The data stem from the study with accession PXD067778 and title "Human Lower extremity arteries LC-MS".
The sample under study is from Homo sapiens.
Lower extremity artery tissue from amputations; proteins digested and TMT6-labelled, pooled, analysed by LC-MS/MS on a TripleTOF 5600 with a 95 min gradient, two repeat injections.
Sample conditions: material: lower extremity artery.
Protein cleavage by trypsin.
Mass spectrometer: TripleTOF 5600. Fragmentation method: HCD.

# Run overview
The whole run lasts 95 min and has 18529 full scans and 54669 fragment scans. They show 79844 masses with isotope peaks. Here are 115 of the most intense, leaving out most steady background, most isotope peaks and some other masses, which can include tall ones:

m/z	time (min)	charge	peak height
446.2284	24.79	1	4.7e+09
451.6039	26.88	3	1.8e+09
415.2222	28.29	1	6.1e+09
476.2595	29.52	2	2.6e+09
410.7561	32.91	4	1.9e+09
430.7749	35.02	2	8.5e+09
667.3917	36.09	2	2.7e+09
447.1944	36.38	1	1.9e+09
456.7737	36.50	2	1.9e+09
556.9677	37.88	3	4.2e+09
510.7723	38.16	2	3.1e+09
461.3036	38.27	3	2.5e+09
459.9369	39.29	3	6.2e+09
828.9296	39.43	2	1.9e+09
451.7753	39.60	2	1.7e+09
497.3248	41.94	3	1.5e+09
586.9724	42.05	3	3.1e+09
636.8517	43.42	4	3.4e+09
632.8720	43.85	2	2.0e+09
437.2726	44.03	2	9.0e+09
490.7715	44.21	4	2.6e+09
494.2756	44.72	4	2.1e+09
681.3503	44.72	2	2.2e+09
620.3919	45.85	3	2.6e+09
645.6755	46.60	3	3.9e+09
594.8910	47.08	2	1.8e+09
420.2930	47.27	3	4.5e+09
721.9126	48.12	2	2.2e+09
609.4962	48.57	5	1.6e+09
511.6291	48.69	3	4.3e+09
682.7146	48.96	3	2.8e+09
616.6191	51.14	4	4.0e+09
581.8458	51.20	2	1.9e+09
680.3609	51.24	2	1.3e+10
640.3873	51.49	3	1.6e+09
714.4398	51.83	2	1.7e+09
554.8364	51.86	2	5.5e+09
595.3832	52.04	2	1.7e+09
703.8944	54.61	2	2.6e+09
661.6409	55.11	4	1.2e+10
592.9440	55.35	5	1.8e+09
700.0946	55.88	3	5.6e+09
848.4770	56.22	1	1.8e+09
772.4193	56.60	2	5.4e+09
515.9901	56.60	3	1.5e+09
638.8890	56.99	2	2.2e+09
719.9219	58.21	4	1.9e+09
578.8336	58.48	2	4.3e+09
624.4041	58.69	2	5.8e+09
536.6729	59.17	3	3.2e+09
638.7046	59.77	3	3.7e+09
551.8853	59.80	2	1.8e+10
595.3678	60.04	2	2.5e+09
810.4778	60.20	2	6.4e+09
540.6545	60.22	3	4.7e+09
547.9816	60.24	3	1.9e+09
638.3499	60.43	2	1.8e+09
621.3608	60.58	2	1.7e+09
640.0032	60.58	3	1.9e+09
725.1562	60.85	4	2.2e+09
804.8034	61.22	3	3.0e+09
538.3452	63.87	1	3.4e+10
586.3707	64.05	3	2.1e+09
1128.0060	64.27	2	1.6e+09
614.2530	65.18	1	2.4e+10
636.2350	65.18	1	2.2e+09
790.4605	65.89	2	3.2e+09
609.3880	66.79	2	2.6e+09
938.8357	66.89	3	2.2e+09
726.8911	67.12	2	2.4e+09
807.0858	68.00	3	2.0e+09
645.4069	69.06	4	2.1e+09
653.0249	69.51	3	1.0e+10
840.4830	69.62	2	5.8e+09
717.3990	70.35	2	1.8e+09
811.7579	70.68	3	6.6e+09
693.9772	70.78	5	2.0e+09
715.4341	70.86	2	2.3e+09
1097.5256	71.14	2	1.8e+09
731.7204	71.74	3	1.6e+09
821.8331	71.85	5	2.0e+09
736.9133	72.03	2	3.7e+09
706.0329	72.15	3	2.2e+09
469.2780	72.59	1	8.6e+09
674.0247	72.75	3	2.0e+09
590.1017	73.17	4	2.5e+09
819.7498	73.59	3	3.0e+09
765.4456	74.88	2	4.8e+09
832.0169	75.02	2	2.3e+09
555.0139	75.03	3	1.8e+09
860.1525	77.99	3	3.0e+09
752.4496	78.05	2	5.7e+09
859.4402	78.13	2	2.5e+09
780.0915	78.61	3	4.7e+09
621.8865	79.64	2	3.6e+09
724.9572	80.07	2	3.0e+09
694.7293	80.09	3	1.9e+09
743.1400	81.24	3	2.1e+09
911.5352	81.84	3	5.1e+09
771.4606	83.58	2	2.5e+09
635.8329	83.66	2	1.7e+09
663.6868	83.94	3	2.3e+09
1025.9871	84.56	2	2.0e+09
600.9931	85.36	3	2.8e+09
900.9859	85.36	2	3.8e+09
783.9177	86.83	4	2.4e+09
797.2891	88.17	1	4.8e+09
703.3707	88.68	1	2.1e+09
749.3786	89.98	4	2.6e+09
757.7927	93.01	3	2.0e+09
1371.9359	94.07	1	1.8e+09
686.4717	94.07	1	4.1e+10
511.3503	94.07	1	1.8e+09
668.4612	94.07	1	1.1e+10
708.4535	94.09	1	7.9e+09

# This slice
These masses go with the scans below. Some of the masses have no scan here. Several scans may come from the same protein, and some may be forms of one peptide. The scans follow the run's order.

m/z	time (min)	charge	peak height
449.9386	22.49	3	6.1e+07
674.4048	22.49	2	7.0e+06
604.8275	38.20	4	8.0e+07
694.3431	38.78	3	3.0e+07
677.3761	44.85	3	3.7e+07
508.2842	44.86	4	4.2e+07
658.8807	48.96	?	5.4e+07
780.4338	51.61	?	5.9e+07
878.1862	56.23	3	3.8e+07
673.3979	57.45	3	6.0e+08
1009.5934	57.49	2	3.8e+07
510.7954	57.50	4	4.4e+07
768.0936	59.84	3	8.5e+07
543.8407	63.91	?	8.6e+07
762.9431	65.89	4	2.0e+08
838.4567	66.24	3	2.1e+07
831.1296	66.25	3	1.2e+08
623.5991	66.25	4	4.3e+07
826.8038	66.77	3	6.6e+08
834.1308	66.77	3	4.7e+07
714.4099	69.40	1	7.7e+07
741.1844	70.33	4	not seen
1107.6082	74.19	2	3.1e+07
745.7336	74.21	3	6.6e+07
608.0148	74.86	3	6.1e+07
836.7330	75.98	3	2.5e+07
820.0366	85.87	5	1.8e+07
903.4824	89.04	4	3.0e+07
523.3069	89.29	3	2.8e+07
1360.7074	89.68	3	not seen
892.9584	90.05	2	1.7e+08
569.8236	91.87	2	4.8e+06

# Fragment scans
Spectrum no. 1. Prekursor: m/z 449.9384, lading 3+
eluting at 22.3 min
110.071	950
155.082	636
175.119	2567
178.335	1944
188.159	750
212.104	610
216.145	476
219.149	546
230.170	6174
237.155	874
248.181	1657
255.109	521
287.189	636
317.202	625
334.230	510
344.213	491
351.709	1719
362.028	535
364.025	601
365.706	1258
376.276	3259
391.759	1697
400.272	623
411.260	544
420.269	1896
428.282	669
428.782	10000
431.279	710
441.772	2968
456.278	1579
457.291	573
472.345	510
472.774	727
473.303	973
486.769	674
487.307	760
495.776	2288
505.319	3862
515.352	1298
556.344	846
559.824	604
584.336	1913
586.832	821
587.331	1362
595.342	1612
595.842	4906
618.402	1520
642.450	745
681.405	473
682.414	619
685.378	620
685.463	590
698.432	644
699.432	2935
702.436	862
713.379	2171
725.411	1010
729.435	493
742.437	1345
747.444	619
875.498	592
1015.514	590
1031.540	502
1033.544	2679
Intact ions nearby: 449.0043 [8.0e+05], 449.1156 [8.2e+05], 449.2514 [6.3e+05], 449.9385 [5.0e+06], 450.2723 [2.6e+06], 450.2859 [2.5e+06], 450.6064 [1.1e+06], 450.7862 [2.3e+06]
Peak identities:
y1 +K(tmt)	376.276
y2 +E	505.319
y3 +L	618.402
y4 +E	747.444
y5 +Q	875.498
b1 +(tmt)-S	317.202
b2 +R	473.303
b2^2	237.155
b4^2 +QE	365.706
b6^2 +LE	486.769
y2-H2O	487.307
y4-H2O	729.435
b2-NH3	456.278
b3-NH3	584.336
b4-NH3	713.379
intact tag	230.170
Leading candidate: (tmt)-SRQELEK(tmt) [near certain]

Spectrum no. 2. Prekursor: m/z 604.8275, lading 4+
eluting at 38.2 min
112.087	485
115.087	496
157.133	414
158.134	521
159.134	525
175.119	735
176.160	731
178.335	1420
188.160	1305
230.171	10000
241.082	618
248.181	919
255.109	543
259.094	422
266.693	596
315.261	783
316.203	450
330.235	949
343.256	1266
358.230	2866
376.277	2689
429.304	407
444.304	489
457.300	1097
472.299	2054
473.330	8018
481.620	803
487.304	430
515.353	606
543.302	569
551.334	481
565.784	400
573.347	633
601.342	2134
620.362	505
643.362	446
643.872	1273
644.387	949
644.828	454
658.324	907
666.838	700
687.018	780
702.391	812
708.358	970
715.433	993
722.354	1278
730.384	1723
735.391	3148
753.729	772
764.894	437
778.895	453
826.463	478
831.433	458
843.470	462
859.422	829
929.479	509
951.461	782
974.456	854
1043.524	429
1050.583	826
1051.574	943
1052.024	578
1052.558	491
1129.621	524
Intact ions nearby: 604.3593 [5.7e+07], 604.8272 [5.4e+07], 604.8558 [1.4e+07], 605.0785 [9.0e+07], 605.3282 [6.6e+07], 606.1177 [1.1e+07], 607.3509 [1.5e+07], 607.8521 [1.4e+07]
Peak identities:
y1 +K(tmt)	376.277
y2^2 +R	266.693
y6^2	487.304
y7^2 +Q	551.334
y9^2 +GQ	643.872
y10^3 +R	481.620
b1 +(tmt)-L	343.256
b2 +E	472.299
b3 +E	601.342
b4 +E	730.384
b5 +E	859.422
b6 +D	974.456
b7^2 +R	565.784
b9^2 +GQ	658.324
b10^2 +Q	722.354
b11^2 +L	778.895
y2-NH3	515.353
y4-NH3	715.433
a1	315.261
a2	444.304
a3	573.347
a4	702.391
a5	831.433
imm. R-NH3	112.087
intact tag	230.171
Leading candidate: (tmt)-LEEEEDRGQQLQAERK(tmt) [near certain]

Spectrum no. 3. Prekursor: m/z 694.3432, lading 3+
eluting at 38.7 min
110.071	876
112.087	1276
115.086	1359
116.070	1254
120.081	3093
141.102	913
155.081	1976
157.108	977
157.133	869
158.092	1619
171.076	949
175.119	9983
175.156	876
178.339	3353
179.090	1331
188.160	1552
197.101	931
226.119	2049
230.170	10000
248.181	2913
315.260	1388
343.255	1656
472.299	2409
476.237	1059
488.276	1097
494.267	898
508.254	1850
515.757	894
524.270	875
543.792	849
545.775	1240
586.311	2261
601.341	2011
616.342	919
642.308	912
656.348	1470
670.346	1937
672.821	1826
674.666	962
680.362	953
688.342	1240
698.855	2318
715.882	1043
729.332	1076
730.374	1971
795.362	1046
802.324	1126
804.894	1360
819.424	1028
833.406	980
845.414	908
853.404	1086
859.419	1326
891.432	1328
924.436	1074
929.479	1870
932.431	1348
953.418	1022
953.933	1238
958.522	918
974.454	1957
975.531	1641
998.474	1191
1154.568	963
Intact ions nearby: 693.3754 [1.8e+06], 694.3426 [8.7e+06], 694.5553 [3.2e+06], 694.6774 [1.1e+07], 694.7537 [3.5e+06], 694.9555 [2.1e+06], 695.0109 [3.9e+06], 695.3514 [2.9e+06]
Relative to scan 2, this peptide measures about 335.27 Da lighter. The peaks in common include scan 2's b1, b2, b3, b4, b5 and b6. Moved by the same mass, divided by the ion's charge: that scan's y9^2 to 476.237 (y8^2 here).
Peak identities:
y1 +R	175.119
y8^2	476.237
b1 +(tmt)-L	343.255
b2 +E	472.299
b3 +E	601.341
b4 +E	730.374
b5 +E	859.419
b6 +D	974.454
b14^2	953.933
y1-H2O	157.108
y1-NH3	158.092
y9-NH3^2	545.775
a1	315.260
precursor-H2O^3	688.342
imm. R-NH3	112.087
intact tag	230.170
Leading candidate: (tmt)-LEEEEDRGQQLQAER and a sodium ion in place of a proton (+21.982 Da), position not fixed by the fragments [very likely]

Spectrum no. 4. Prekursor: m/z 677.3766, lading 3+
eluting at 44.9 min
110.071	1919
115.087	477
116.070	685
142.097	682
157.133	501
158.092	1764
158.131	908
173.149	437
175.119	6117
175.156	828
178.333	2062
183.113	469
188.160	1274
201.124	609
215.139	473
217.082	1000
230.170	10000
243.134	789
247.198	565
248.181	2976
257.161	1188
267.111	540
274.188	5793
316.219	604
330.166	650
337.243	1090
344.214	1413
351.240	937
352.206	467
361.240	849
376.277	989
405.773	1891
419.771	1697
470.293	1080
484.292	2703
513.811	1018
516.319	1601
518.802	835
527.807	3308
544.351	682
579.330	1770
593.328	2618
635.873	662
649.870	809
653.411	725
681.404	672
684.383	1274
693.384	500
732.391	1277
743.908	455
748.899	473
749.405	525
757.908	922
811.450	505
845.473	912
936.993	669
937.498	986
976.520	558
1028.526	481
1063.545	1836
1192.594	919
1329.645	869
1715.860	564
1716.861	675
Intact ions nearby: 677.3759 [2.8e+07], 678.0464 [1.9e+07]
Peak identities:
y1 +R	175.119
y2 +V	274.188
y4 +LE	516.319
y6 +SE	732.391
y7 +I	845.473
y8 +M	976.520
y9 +S	1063.545
y10 +E	1192.594
y11 +H	1329.645
b1 +(tmt)-N	344.214
b2^2 +K(tmt)	351.240
b3^2 +H	419.771
b4^2 +E	484.292
b5^2 +S	527.807
b6^2 +M	593.328
b7^2 +I	649.870
b8^2 +S	693.384
b9^2 +E	757.908
y1-NH3	158.092
y2-NH3	257.161
b5-H2O^2	518.802
b8-H2O^2	684.383
b9-H2O^2	748.899
a1	316.219
internal IS-H2O	183.113
internal IS	201.124
internal EL-CO	215.139
internal ES	217.082
internal EL	243.134
internal HE	267.111
internal ISE	330.166
imm. H	110.071
intact tag	230.170
b9-H2O^2 M+1	749.405
Leading candidate: (tmt)-NK(tmt)HESMISELEVR [near certain]

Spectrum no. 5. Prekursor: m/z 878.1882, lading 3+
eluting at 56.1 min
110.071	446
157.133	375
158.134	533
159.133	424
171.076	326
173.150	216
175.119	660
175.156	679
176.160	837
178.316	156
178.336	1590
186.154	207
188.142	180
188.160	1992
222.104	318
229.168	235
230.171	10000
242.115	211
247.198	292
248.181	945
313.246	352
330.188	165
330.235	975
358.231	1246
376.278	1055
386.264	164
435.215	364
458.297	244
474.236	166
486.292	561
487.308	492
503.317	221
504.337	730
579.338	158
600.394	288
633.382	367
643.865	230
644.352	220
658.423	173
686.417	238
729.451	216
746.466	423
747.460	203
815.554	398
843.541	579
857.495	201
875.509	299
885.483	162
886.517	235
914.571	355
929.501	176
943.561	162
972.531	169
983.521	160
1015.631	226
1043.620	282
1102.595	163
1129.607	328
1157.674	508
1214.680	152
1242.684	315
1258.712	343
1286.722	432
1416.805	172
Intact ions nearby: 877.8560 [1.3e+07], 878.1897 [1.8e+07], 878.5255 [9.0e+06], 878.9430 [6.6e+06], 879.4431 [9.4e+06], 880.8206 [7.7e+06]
Peak identities:
y1 +K(tmt)	376.278
y2 +Q	504.337
y3 +E	633.382
y4 +L	746.466
y5 +E	875.509
b1 +(tmt)-Q	358.231
b2 +Q	486.292
b3 +K(tmt)	843.541
b4 +A	914.571
b5 +E	1043.620
b6 +N	1157.674
b6^2	579.338
b7 +E	1286.722
b7^2	643.865
b10^2 +LK(tmt)E	943.561
y2-NH3	487.308
y4-NH3	729.451
y5-H2O	857.495
y11-NH3^2	886.517
a1	330.235
a2	458.297
a3	815.554
a5	1015.631
internal ELK(tmt)	600.394
intact tag	230.171
Leading candidate: (tmt)-QQK(tmt)AENELK(tmt)ELEQK(tmt) with an M+1 precursor [near certain]

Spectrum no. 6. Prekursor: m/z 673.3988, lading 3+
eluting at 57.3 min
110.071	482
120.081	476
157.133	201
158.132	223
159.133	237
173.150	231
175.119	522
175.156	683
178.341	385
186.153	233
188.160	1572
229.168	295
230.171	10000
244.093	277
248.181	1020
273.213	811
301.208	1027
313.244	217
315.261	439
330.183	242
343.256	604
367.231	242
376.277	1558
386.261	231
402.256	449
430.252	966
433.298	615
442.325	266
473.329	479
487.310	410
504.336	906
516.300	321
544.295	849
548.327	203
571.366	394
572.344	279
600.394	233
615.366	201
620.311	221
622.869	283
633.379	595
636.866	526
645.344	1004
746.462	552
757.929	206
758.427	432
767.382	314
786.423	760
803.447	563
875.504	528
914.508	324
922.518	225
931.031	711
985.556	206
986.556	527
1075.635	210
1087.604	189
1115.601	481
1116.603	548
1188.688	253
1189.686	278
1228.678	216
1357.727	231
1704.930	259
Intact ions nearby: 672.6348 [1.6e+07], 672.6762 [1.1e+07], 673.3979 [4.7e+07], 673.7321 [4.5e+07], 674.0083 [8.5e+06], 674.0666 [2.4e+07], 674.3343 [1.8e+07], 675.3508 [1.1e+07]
Peak identities:
y1 +K(tmt)	376.277
y2 +Q	504.336
y3 +E	633.379
y4 +L	746.462
y5 +E	875.504
b1 +(tmt)-A	301.208
b2 +E	430.252
b3 +N	544.295
b5 +EL	786.423
b6^2 +K(tmt)	572.344
b7^2 +E	636.866
b9^2 +LE	757.929
y2-NH3	487.310
y3-H2O	615.366
a1	273.213
a2	402.256
a3	516.300
a5	758.427
internal ELK(tmt)	600.394
intact tag	230.171
Leading candidate: (tmt)-AENELK(tmt)ELEQK(tmt) [near certain]

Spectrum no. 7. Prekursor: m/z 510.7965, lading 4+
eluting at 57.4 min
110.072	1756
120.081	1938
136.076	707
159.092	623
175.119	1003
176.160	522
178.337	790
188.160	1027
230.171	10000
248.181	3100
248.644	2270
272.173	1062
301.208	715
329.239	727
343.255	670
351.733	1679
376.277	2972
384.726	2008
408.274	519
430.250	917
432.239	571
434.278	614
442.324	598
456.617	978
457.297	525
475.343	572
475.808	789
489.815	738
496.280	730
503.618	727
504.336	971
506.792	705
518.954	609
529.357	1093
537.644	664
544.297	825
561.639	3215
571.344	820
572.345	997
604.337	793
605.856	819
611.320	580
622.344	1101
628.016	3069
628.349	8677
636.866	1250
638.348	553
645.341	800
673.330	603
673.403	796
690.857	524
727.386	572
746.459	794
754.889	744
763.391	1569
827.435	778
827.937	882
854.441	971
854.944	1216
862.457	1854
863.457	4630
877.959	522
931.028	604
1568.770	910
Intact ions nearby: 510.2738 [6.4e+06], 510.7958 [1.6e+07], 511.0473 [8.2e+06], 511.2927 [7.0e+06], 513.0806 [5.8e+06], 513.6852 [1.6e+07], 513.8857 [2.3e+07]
Against scan 6, the neutral mass is about 21.98 Da heavier. Recurring here: that scan's b1, b2, b3, b6^2, b7^2, y1 and y2.
Peak identities:
y1 +K(tmt)	376.277
y2 +Q	504.336
y4^2 +LE(na)	384.726
y7^3 +LK(tmt)E	456.617
y9^3 +NE	537.644
b1 +(tmt)-A	301.208
b2 +E	430.250
b3 +N	544.297
b6^2 +ELK(tmt)	572.345
b7^2 +E	636.866
b7-NH3^2	628.349
intact tag	230.171
Leading candidate: (tmt)-AENELK(tmt)ELEQK(tmt) plus a sodium ion in place of a proton (+21.982 Da), site not determined [very likely]

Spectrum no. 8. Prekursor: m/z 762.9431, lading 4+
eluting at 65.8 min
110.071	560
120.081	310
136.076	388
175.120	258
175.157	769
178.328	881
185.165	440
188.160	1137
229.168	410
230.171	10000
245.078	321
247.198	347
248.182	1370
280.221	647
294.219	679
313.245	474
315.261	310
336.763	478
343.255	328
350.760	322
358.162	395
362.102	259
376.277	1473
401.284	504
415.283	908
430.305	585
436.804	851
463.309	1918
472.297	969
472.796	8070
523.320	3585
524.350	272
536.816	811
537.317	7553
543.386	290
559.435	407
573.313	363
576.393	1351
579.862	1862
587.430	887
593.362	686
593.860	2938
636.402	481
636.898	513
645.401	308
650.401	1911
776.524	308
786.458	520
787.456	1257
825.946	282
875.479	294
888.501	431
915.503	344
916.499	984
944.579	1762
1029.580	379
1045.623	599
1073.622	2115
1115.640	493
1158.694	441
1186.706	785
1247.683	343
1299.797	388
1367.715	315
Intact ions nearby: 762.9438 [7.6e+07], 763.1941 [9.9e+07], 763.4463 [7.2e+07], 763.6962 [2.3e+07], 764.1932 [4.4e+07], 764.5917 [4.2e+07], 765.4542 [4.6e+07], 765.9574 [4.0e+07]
Peak identities:
y1 +K(tmt)	376.277
y2 +S	463.309
y3 +L	576.393
y5^2 +NK(tmt)	524.350
y7^2 +QN	645.401
y10^2 +MDD	825.946
y11^2 +V	875.479
b1 +(tmt)-K(tmt)	587.430
b1^2	294.219
b2^2 +L	350.760
b3^2 +E	415.283
b4 +D	944.579
b4^2	472.796
b5 +E	1073.622
b5^2	537.317
b6 +I	1186.706
b6^2	593.860
b7 +L	1299.797
b7^2	650.401
y7-H2O^2	636.402
a1	559.435
internal ED	245.078
internal LED	358.162
internal MDD	362.102
intact tag	230.171
Leading candidate: (tmt)-K(tmt)LEDEILVMDDQNNK(tmt)LSK(tmt) [near certain]

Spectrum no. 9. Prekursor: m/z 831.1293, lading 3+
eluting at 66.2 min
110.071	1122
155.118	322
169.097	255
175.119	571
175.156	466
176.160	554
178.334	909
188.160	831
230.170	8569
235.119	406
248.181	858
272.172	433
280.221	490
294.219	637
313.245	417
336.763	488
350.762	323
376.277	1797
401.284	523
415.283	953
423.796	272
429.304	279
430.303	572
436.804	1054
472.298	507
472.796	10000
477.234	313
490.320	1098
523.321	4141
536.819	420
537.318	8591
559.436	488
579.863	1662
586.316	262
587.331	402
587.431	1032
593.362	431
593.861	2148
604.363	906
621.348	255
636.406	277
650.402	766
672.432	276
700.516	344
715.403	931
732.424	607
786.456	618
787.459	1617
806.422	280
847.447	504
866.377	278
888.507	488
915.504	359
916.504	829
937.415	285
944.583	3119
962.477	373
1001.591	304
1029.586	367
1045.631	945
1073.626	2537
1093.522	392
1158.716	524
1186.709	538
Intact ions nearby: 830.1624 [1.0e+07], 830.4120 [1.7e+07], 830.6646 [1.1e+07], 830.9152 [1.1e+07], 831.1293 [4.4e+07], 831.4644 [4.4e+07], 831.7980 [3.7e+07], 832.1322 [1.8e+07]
Relative to scan 8, the neutral mass is about 557.38 Da lighter. Recurring here: that scan's b4, b4^2, b5, b5^2, b6, b6^2, b7^2 and y1.
Peak identities:
y1 +K(tmt)	376.277
y2 +N	490.320
y3 +N	604.363
y4 +Q	732.424
y5 +D	847.447
y6 +D	962.477
y7 +M	1093.522
b1 +(tmt)-K(tmt)	587.431
b1^2	294.219
b2 +L	700.516
b2^2	350.762
b3^2 +E	415.283
b4 +D	944.583
b4^2	472.796
b5 +E	1073.626
b5^2	537.318
b6 +I	1186.709
b6^2	593.861
b7^2 +L	650.402
y4-NH3	715.403
a1	559.436
a5	1045.631
a6	1158.716
intact tag	230.170
Leading candidate: (tmt)-K(tmt)LEDEILVMDDQNNK(tmt) [near certain]

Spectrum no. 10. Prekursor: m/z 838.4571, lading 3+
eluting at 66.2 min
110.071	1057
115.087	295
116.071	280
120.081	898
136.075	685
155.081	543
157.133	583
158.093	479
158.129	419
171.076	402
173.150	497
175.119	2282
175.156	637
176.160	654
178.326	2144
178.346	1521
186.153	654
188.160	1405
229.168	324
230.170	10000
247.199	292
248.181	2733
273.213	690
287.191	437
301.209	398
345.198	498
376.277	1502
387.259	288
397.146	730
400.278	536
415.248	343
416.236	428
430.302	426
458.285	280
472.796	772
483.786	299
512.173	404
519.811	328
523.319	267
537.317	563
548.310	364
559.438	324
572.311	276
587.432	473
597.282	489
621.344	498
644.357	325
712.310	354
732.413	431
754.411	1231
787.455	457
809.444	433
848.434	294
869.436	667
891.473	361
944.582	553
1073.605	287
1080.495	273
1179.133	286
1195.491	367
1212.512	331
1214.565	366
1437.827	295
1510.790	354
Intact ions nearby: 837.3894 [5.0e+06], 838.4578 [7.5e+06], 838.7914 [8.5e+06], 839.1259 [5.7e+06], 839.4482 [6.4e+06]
Peak identities:
y1 +K(tmt)	376.277
y4 +QNN	732.413
y5 +D(na)	869.436
y8 +VMD	1214.565
b1 +(tmt)-K(tmt)	587.432
b4 +LED	944.582
b4^2	472.796
b5^2 +E	537.317
b11^2	891.473
a1	559.438
intact tag	230.170
Leading candidate: (tmt)-K(tmt)LEDEILVMDDQNNK(tmt), carrying a sodium ion in place of a proton (+21.982 Da) at an undetermined site [toss-up]

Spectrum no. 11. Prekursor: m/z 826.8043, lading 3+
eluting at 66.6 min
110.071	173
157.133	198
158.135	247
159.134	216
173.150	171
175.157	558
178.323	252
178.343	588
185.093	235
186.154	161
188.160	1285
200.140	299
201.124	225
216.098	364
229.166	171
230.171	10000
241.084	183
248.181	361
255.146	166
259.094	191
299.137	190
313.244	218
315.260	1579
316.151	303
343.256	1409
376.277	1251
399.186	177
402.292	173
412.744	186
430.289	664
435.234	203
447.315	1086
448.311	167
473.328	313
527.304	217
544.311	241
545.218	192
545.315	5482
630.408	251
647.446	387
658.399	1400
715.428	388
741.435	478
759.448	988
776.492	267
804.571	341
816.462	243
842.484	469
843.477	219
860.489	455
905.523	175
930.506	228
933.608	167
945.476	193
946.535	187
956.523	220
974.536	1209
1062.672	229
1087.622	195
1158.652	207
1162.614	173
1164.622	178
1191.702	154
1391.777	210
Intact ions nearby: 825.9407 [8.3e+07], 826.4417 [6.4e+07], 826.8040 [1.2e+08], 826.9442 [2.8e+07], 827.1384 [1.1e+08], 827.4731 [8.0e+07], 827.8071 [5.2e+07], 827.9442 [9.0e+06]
Peak identities:
y1 +K(tmt)	376.277
y2 +A	447.315
y3 +K(tmt)	804.571
y4 +E	933.608
y5 +E	1062.672
y6 +E	1191.702
y8 +AE	1391.777
b1 +(tmt)-I	343.256
b2 +S	430.289
b3 +D	545.315
b4 +L	658.399
b5 +T	759.448
b6 +T	860.489
b7 +N	974.536
b8 +L	1087.622
b9 +A	1158.652
b3-H2O	527.304
b5-H2O	741.435
b6-H2O	842.484
b7-H2O	956.523
a1	315.260
a2	402.292
a4	630.408
internal TN	216.098
internal EE-H2O	241.084
internal EE	259.094
internal SDL	316.151
intact tag	230.171
Leading candidate: (tmt)-ISDLTTNLAEEEEK(tmt)AK(tmt) [near certain]

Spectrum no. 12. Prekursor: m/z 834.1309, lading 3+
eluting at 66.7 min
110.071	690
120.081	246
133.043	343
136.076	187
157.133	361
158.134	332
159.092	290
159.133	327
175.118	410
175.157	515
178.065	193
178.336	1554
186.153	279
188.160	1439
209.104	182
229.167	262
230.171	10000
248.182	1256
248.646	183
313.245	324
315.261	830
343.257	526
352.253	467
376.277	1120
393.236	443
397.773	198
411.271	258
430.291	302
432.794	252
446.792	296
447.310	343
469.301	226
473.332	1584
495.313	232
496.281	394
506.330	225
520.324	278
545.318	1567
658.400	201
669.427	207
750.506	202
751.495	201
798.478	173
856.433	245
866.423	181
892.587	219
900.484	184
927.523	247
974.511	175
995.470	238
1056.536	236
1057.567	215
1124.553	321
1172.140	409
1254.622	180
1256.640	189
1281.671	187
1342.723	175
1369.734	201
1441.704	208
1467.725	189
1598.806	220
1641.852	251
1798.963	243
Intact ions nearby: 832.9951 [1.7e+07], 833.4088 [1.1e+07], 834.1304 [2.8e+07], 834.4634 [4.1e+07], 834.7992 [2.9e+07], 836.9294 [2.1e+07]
Peak identities:
y1 +K(tmt)	376.277
y2 +A	447.310
y7	1342.723
b1 +(tmt)-I	343.257
b2 +S	430.291
b3 +D	545.318
b4 +L	658.400
a1	315.261
intact tag	230.171
Leading candidate: (tmt)-ISDLTTNLAEEEEK(tmt)AK(tmt), carrying a sodium ion in place of a proton (+21.982 Da) at an undetermined site [toss-up]

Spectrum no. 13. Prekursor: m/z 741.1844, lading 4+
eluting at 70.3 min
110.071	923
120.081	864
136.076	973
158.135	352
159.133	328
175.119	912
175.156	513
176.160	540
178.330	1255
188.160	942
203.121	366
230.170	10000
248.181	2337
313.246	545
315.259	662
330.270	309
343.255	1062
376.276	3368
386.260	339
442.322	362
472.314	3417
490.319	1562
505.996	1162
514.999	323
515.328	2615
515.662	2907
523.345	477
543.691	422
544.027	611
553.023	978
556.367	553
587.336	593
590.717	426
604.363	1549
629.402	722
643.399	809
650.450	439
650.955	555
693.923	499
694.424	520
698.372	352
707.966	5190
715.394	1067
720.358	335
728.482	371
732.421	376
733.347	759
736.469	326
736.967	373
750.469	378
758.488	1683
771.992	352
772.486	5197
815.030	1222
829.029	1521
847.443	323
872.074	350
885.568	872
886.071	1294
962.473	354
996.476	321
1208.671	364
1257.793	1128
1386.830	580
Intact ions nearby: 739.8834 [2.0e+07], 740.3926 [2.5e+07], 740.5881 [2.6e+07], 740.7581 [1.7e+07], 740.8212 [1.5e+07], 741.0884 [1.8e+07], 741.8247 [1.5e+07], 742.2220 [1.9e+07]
Against scan 9, this peptide measures about 470.34 Da heavier. Recurring here: that scan's y1, y2, y3, y4, y5 and y6. Shifted by that mass, divided by the ion's charge: that scan's b3^2 to 650.450 (b5^2 here), b4^2 to 707.966 (b6^2 here), b5^2 to 772.486 (b7^2 here), b6^2 to 829.029 (b8^2 here), b7^2 to 885.568 (b9^2 here).
Peak identities:
y1 +K(tmt)	376.276
y2 +N	490.319
y3 +N	604.363
y4 +Q	732.421
y5 +D	847.443
y6 +D	962.473
b1 +(tmt)-I	343.255
b5^2	650.450
b6^2 +D	707.966
b6^3	472.314
b7^2 +E	772.486
b7^3	515.328
b8^2 +I	829.029
b8^3	553.023
b9^2 +L	885.568
b9^3	590.717
y3-NH3	587.336
y4-NH3	715.394
a1	315.259
intact tag	230.170
b7^3 M+1	515.662
b5^2 M+1	650.955
b9^2 M+1	886.071
Leading candidate: (tmt)-IK(tmt)K(tmt)LEDEILVMDDQNNK(tmt) [near certain]

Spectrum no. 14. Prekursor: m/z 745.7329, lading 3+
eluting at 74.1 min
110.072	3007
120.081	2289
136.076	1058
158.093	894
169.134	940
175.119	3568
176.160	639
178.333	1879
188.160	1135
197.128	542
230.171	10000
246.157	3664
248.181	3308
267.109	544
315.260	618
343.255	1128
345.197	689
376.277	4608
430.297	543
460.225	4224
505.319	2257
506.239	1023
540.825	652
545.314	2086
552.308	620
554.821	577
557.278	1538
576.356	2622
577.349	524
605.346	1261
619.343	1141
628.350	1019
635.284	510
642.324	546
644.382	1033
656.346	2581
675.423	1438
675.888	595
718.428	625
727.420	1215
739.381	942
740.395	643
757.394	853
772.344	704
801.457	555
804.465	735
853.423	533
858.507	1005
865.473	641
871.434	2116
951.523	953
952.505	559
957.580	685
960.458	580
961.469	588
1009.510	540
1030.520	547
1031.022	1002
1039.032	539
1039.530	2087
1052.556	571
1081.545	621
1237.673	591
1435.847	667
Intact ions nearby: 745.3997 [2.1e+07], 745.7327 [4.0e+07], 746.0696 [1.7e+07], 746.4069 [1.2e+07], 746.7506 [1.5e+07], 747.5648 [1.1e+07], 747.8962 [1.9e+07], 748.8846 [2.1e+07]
Peak identities:
y1 +R	175.119
y2 +A	246.157
y4 +ME	506.239
y5 +E	635.284
y6 +H	772.344
b5^2	554.821
b6 +E	1237.673
b6^2	619.343
b7^2 +I	675.888
b10^2 +LHE	865.473
b13^2 +MEA	1031.022
y1-NH3	158.093
imm. H	110.072
intact tag	230.171
Leading candidate: (tmt)-K(tmt)QELEEILHEMEAR with a sodium ion in place of a proton (+21.982 Da); the site is not settled [very likely]
Likely also present: (tmt)-DDPVTNLNNAFEVAEK(tmt) [z=3] - y1 376.277, b2 460.225, y2 505.319, b3 557.278, y3 576.356, b4 656.346, y4 675.423, b5 757.394, y5 804.465, b6 871.434

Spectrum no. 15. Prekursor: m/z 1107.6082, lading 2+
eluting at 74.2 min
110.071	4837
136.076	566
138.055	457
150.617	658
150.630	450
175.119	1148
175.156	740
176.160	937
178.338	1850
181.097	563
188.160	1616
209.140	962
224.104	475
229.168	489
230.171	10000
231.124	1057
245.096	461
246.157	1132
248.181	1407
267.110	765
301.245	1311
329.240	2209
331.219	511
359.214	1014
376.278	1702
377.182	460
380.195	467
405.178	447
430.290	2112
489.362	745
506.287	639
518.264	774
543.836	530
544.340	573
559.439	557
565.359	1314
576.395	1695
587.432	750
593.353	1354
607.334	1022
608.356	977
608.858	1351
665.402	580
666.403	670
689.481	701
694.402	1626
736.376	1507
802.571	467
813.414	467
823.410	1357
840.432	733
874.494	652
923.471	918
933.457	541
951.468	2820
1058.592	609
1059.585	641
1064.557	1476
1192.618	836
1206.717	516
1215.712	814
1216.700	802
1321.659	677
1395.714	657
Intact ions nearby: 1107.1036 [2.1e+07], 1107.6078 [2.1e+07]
Peak identities:
y1 +R	175.119
y2 +A	246.157
b1 +(tmt)-K(tmt)	587.432
b6	1215.712
a1	559.439
imm. H	110.071
intact tag	230.171
Leading candidate: (tmt)-K(tmt)QELEEILHEMEAR with an M+1 precursor [toss-up]

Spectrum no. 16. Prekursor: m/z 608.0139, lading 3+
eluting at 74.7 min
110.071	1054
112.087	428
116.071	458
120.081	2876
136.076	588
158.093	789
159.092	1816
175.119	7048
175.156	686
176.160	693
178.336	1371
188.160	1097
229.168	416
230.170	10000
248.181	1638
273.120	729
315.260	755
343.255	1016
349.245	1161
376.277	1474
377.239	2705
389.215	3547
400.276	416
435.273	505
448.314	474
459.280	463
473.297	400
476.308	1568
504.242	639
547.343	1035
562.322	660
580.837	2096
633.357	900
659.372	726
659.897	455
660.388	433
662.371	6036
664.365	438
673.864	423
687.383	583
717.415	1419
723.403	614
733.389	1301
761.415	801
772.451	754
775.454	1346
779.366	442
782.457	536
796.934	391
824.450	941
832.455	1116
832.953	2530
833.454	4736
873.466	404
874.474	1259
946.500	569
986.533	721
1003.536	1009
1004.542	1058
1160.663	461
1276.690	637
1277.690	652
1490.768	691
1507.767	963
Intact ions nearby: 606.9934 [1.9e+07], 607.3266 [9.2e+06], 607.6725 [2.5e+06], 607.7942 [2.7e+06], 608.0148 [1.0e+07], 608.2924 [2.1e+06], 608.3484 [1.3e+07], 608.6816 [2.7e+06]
Peak identities:
y1 +R	175.119
y3 +VD	389.215
y4 +D	504.242
y7 +LWK(tmt)	1160.663
y7^2	580.837
y9^2 +AD	673.864
y10^2 +V	723.403
b1 +(tmt)-F	377.239
b2 +V	476.308
b3 +A	547.343
b4 +D	662.371
b5 +L	775.454
b7^2 +WK(tmt)	659.897
b8^2 +D	717.415
y1-NH3	158.093
y2-NH3	273.120
a1	349.245
a2	448.314
internal WK(tmt)D	659.372
internal K(tmt)DVD	687.383
internal DLWK(tmt)	772.451
imm. R-NH3	112.087
imm. F	120.081
imm. W	159.092
intact tag	230.170
Leading candidate: (tmt)-FVADLWK(tmt)DVDR [near certain]

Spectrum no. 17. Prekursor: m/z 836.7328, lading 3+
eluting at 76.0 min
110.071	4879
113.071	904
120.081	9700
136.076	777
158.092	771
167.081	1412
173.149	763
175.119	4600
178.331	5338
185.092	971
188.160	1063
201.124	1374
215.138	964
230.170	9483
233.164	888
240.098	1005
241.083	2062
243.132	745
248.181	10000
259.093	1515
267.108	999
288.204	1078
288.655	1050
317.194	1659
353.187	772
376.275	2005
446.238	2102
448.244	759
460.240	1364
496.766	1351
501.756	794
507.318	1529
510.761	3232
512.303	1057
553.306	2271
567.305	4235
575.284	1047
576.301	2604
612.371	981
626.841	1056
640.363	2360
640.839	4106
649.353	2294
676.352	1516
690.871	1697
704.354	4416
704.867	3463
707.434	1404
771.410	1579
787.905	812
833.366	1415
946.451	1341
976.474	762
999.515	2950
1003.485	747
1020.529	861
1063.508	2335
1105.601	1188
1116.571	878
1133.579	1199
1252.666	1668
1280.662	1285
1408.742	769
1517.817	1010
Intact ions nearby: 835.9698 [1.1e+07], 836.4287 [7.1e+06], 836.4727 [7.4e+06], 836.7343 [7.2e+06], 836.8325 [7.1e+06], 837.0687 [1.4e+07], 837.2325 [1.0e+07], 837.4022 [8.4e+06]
Peak identities:
y1 +R	175.119
y3 +AA	317.194
y4 +E	446.238
y5 +E	575.284
y7 +EE	833.366
y8 +L	946.451
b2 +(tmt)-M(ox)A	448.244
b3 +Q	576.301
b4 +Q	704.354
b7 +MLD	1063.508
y1-NH3	158.092
b3-CH4SO	512.303
b4-CH4SO	640.363
b7-CH4SO	999.515
intact tag	230.170
Leading candidate: (tmt)-M(ox)AQQMLDLEEQLEEEEAAR [near certain]

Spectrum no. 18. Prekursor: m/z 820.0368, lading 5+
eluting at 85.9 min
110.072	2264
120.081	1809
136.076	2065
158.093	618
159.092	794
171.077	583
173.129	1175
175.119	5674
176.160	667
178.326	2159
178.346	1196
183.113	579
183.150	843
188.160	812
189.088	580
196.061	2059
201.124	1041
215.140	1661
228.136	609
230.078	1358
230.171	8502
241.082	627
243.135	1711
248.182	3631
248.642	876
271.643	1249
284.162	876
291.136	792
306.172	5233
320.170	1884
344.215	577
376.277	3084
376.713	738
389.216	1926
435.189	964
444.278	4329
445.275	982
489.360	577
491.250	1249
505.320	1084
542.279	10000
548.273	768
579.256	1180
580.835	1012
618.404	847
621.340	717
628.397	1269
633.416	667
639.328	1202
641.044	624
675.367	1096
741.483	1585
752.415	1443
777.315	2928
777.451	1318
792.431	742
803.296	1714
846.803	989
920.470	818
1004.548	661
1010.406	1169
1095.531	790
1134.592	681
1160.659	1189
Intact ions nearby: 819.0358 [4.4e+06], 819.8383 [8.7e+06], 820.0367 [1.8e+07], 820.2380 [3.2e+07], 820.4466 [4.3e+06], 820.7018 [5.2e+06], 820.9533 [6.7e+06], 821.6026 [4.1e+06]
Relative to scan 16, this peptide measures about 2274.13 Da heavier. Recurring here: scan 16's y1, y3, y7 and y7^2.
Peak identities:
y1 +R	175.119
y3 +VD	389.216
y7	1160.659
y7^2	580.835
b1 +(tmt)-N	344.215
b2 +M(ox)	491.250
y1-NH3	158.093
b3-CH4SO	542.279
b4-CH4SO	639.328
b5-CH4SO	752.415
b8-CH4SO	1095.531
imm. F	120.081
imm. W	159.092
intact tag	230.171
Leading candidate: (tmt)-NM(ox)DPLNDNVTSLLNASSDK(tmt)FVADLWK(tmt)DVDR [toss-up]

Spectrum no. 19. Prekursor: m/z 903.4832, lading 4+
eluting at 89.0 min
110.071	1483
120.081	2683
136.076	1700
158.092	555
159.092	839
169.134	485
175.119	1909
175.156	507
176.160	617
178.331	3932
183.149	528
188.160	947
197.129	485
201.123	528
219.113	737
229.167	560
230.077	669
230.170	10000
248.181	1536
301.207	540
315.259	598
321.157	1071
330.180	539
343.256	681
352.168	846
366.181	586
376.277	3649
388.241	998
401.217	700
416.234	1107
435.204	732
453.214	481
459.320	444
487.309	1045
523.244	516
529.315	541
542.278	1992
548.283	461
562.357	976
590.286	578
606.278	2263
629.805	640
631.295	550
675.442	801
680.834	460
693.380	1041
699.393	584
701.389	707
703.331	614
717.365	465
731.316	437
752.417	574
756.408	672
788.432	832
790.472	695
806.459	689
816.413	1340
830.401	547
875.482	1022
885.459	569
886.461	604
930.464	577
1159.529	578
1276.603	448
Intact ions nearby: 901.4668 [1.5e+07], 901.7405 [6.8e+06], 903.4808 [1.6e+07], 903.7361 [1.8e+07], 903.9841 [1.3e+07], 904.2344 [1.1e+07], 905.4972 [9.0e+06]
Peak identities:
y1 +K(tmt)	376.277
y2 +W	562.357
y3 +L	675.442
y4 +D	790.472
b3 +(tmt)-NM(ox)D	606.278
b4 +P	703.331
b5 +L	816.413
b6 +N	930.464
b8 +DN	1159.529
b3-CH4SO	542.278
b5-CH4SO	752.417
imm. F	120.081
imm. W	159.092
intact tag	230.170
Leading candidate: (tmt)-NM(ox)DPLNDNVTSLLNASSDK(tmt)FVADLWK(tmt) [very likely]

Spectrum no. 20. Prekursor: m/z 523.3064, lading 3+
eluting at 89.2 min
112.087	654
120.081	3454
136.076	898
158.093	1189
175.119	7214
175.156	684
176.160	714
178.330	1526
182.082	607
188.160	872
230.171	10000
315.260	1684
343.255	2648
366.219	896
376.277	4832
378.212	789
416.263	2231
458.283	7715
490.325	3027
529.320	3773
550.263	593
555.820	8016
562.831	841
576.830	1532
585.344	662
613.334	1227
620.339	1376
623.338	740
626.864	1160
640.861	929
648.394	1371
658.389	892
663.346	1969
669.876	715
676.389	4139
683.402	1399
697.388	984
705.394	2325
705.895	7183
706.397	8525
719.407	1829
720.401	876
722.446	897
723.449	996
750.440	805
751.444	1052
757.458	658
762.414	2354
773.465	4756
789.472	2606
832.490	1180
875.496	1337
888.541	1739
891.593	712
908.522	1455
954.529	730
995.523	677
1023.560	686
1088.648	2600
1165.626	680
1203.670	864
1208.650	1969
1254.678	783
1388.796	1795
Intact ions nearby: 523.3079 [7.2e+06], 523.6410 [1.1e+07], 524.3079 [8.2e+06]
Peak identities:
y1 +R	175.119
y3 +QL	416.263
y9^2	555.820
y10^2 +D	613.334
b1 +(tmt)-L	343.255
b2 +D	458.283
b3 +A	529.320
b4 +F	676.389
b5 +L	789.472
b6 +V	888.541
y1-NH3	158.093
y4-NH3	550.263
y5-NH3	663.346
y6-NH3	762.414
y7-NH3	875.496
a1	315.260
a4	648.394
imm. R-NH3	112.087
imm. F	120.081
intact tag	230.171
Leading candidate: (tmt)-LDAFLVLEQLR, carrying a sodium ion in place of a proton (+21.982 Da) at an undetermined site [very likely]

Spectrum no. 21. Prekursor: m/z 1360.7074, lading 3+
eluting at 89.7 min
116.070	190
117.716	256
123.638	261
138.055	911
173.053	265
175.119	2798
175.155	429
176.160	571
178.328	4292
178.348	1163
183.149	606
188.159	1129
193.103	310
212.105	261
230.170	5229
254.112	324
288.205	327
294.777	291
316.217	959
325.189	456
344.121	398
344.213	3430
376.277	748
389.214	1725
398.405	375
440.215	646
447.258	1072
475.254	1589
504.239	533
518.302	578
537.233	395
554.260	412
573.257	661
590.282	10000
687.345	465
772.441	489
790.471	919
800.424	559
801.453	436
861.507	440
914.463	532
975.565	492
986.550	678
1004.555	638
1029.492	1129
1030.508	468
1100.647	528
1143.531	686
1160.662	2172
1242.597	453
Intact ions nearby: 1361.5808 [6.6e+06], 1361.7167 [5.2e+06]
Compared with scan 16, this peptide measures about 2258.08 Da heavier. The peaks in common include scan 16's y1, y3, y4 and y7.
Peak identities:
y1 +R	175.119
y3 +VD	389.214
y4 +D	504.239
y5 +K(tmt)	861.507
y7 +LW	1160.662
y12^2	975.565
b1 +(tmt)-N	344.213
b2 +M	475.254
b3 +D	590.282
b5 +PL	800.424
b6 +N	914.463
b7 +D	1029.492
b8 +N	1143.531
b9 +V	1242.597
b3-NH3	573.257
a1	316.217
a2	447.258
internal PLN	325.189
internal NDN	344.121
internal DPLN	440.215
internal PLNDN	554.260
intact tag	230.170
Leading candidate: (tmt)-NMDPLNDNVTSLLNASSDK(tmt)FVADLWK(tmt)DVDR [very likely]

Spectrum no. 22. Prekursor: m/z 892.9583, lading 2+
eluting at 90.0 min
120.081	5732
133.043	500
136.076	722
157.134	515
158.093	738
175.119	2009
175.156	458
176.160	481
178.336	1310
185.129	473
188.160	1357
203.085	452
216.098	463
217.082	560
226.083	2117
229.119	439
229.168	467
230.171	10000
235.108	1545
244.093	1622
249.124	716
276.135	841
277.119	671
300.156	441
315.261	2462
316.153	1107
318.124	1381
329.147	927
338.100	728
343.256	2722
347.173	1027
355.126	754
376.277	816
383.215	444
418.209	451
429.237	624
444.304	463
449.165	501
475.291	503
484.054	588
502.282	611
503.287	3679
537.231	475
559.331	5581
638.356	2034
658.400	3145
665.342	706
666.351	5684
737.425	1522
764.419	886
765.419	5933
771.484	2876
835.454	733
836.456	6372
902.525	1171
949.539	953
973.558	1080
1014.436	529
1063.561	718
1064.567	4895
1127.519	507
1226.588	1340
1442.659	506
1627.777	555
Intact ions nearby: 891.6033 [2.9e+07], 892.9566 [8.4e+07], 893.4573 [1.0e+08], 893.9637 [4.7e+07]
Peak identities:
y1 +R	175.119
y4 +AMC(cam)	537.231
y8	1014.436
y9 +I	1127.519
y10 +V	1226.588
y12 +TD	1442.659
b1 +(tmt)-I	343.256
b2 +T	444.304
b3 +D	559.331
b4 +V	658.400
b5 +I	771.484
b6 +M	902.525
b7 +A	973.558
y1-NH3	158.093
y2-NH3	318.124
y3-NH3	449.165
a1	315.261
internal TDV	316.153
internal AFQ	347.173
internal AFQA	418.209
internal TDVI	429.237
imm. F	120.081
imm. C(cam)	133.043
intact tag	230.171
Leading candidate: (tmt)-ITDVIMAFQAMC(cam)R [near certain]

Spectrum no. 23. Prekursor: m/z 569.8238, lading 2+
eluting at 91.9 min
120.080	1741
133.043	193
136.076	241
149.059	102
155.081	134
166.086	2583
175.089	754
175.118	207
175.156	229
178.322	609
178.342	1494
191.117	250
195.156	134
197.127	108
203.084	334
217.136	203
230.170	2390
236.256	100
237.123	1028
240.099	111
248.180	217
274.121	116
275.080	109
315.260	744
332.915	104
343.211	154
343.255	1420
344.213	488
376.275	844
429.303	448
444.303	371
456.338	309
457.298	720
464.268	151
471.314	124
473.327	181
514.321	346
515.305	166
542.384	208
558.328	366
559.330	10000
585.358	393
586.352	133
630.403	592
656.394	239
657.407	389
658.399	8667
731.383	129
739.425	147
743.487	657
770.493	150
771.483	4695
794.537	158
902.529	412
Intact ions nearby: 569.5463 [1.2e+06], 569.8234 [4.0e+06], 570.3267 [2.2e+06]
Against scan 22, this peptide measures about 646.27 Da lighter. The peaks in common include scan 22's b1, b2, b3, b4, b5 and b6.
Peak identities:
y1 +F	166.086
y2 +A	237.123
b1 +(tmt)-I	343.255
b2 +T	444.303
b3 +D	559.330
b4 +V	658.399
b5 +I	771.483
b6 +M	902.529
a1	315.260
a4	630.403
a5	743.487
internal MA-CO	175.089
internal MA	203.084
imm. F	120.080
intact tag	230.170
Leading candidate: (tmt)-ITDVIMAF [near certain]

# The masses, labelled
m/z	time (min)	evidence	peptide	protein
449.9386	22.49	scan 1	(tmt)-SRQELEK(tmt)	MYH11
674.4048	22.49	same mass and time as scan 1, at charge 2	(tmt)-SRQELEK(tmt)	MYH11
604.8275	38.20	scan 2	(tmt)-LEEEEDRGQQLQAERK(tmt)	MYH11
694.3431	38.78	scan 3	(tmt)-LEEEEDRGQQLQAER + a sodium ion in place of a proton (+21.982 Da) (site open)	MYH11
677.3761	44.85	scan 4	(tmt)-NK(tmt)HESMISELEVR	MYH11
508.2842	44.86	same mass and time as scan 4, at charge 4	(tmt)-NK(tmt)HESMISELEVR	MYH11
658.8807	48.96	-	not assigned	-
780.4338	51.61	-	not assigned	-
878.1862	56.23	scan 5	(tmt)-QQK(tmt)AENELK(tmt)ELEQK(tmt) with an M+1 precursor	MYH11
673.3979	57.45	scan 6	(tmt)-AENELK(tmt)ELEQK(tmt)	MYH11
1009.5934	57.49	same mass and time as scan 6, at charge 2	(tmt)-AENELK(tmt)ELEQK(tmt)	MYH11
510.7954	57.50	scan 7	(tmt)-AENELK(tmt)ELEQK(tmt) + a sodium ion in place of a proton (+21.982 Da) (site open)	MYH11
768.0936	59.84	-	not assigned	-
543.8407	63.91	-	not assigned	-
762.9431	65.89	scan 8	(tmt)-K(tmt)LEDEILVMDDQNNK(tmt)LSK(tmt)	MYH11
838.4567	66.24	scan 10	(tmt)-K(tmt)LEDEILVMDDQNNK(tmt) and a sodium ion in place of a proton (+21.982 Da), position not fixed by the fragments (only a guess)	MYH11, if the peptide is right
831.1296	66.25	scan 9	(tmt)-K(tmt)LEDEILVMDDQNNK(tmt)	MYH11
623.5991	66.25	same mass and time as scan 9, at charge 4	(tmt)-K(tmt)LEDEILVMDDQNNK(tmt)	MYH11
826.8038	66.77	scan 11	(tmt)-ISDLTTNLAEEEEK(tmt)AK(tmt)	MYH11
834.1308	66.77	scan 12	(tmt)-ISDLTTNLAEEEEK(tmt)AK(tmt) with a sodium ion in place of a proton (+21.982 Da); the site is not settled (only a guess)	MYH11, if the peptide is right
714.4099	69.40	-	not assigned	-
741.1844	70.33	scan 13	(tmt)-IK(tmt)K(tmt)LEDEILVMDDQNNK(tmt)	MYH11
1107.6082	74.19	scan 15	(tmt)-K(tmt)QELEEILHEMEAR with an M+1 precursor (uncertain)	MYH11, if the peptide is right
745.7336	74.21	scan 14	(tmt)-K(tmt)QELEEILHEMEAR and a sodium ion in place of a proton (+21.982 Da), position not fixed by the fragments	MYH11
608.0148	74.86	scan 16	(tmt)-FVADLWK(tmt)DVDR	MYH11
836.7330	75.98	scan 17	(tmt)-M(ox)AQQMLDLEEQLEEEEAAR	MYH11
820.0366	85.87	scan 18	(tmt)-NM(ox)DPLNDNVTSLLNASSDK(tmt)FVADLWK(tmt)DVDR (uncertain)	MYH11, if the peptide is right
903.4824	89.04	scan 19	(tmt)-NM(ox)DPLNDNVTSLLNASSDK(tmt)FVADLWK(tmt)	MYH11
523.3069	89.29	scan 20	(tmt)-LDAFLVLEQLR with a sodium ion in place of a proton (+21.982 Da) (unlocalised)	MYH11
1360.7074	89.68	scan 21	(tmt)-NMDPLNDNVTSLLNASSDK(tmt)FVADLWK(tmt)DVDR	MYH11
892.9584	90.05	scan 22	(tmt)-ITDVIMAFQAMC(cam)R	MYH11
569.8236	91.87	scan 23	(tmt)-ITDVIMAF	MYH11

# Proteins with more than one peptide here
- Scans 1, 2, 3, 4, 5, 6, 7, 8, 9, 11, 13, 14, 16, 17, 19, 20, 21, 22 and 23: 18 peptides of Myosin-11 (MYH11, P35749). These scans cover residues 595-624, 690-700, 786-798, 868-881, 917-946, 948-966, 980-999, 1008-1023, 1030-1042 and 1049-1055 of its 1972 residues. Scans 10, 12, 15 and 18 may belong here too.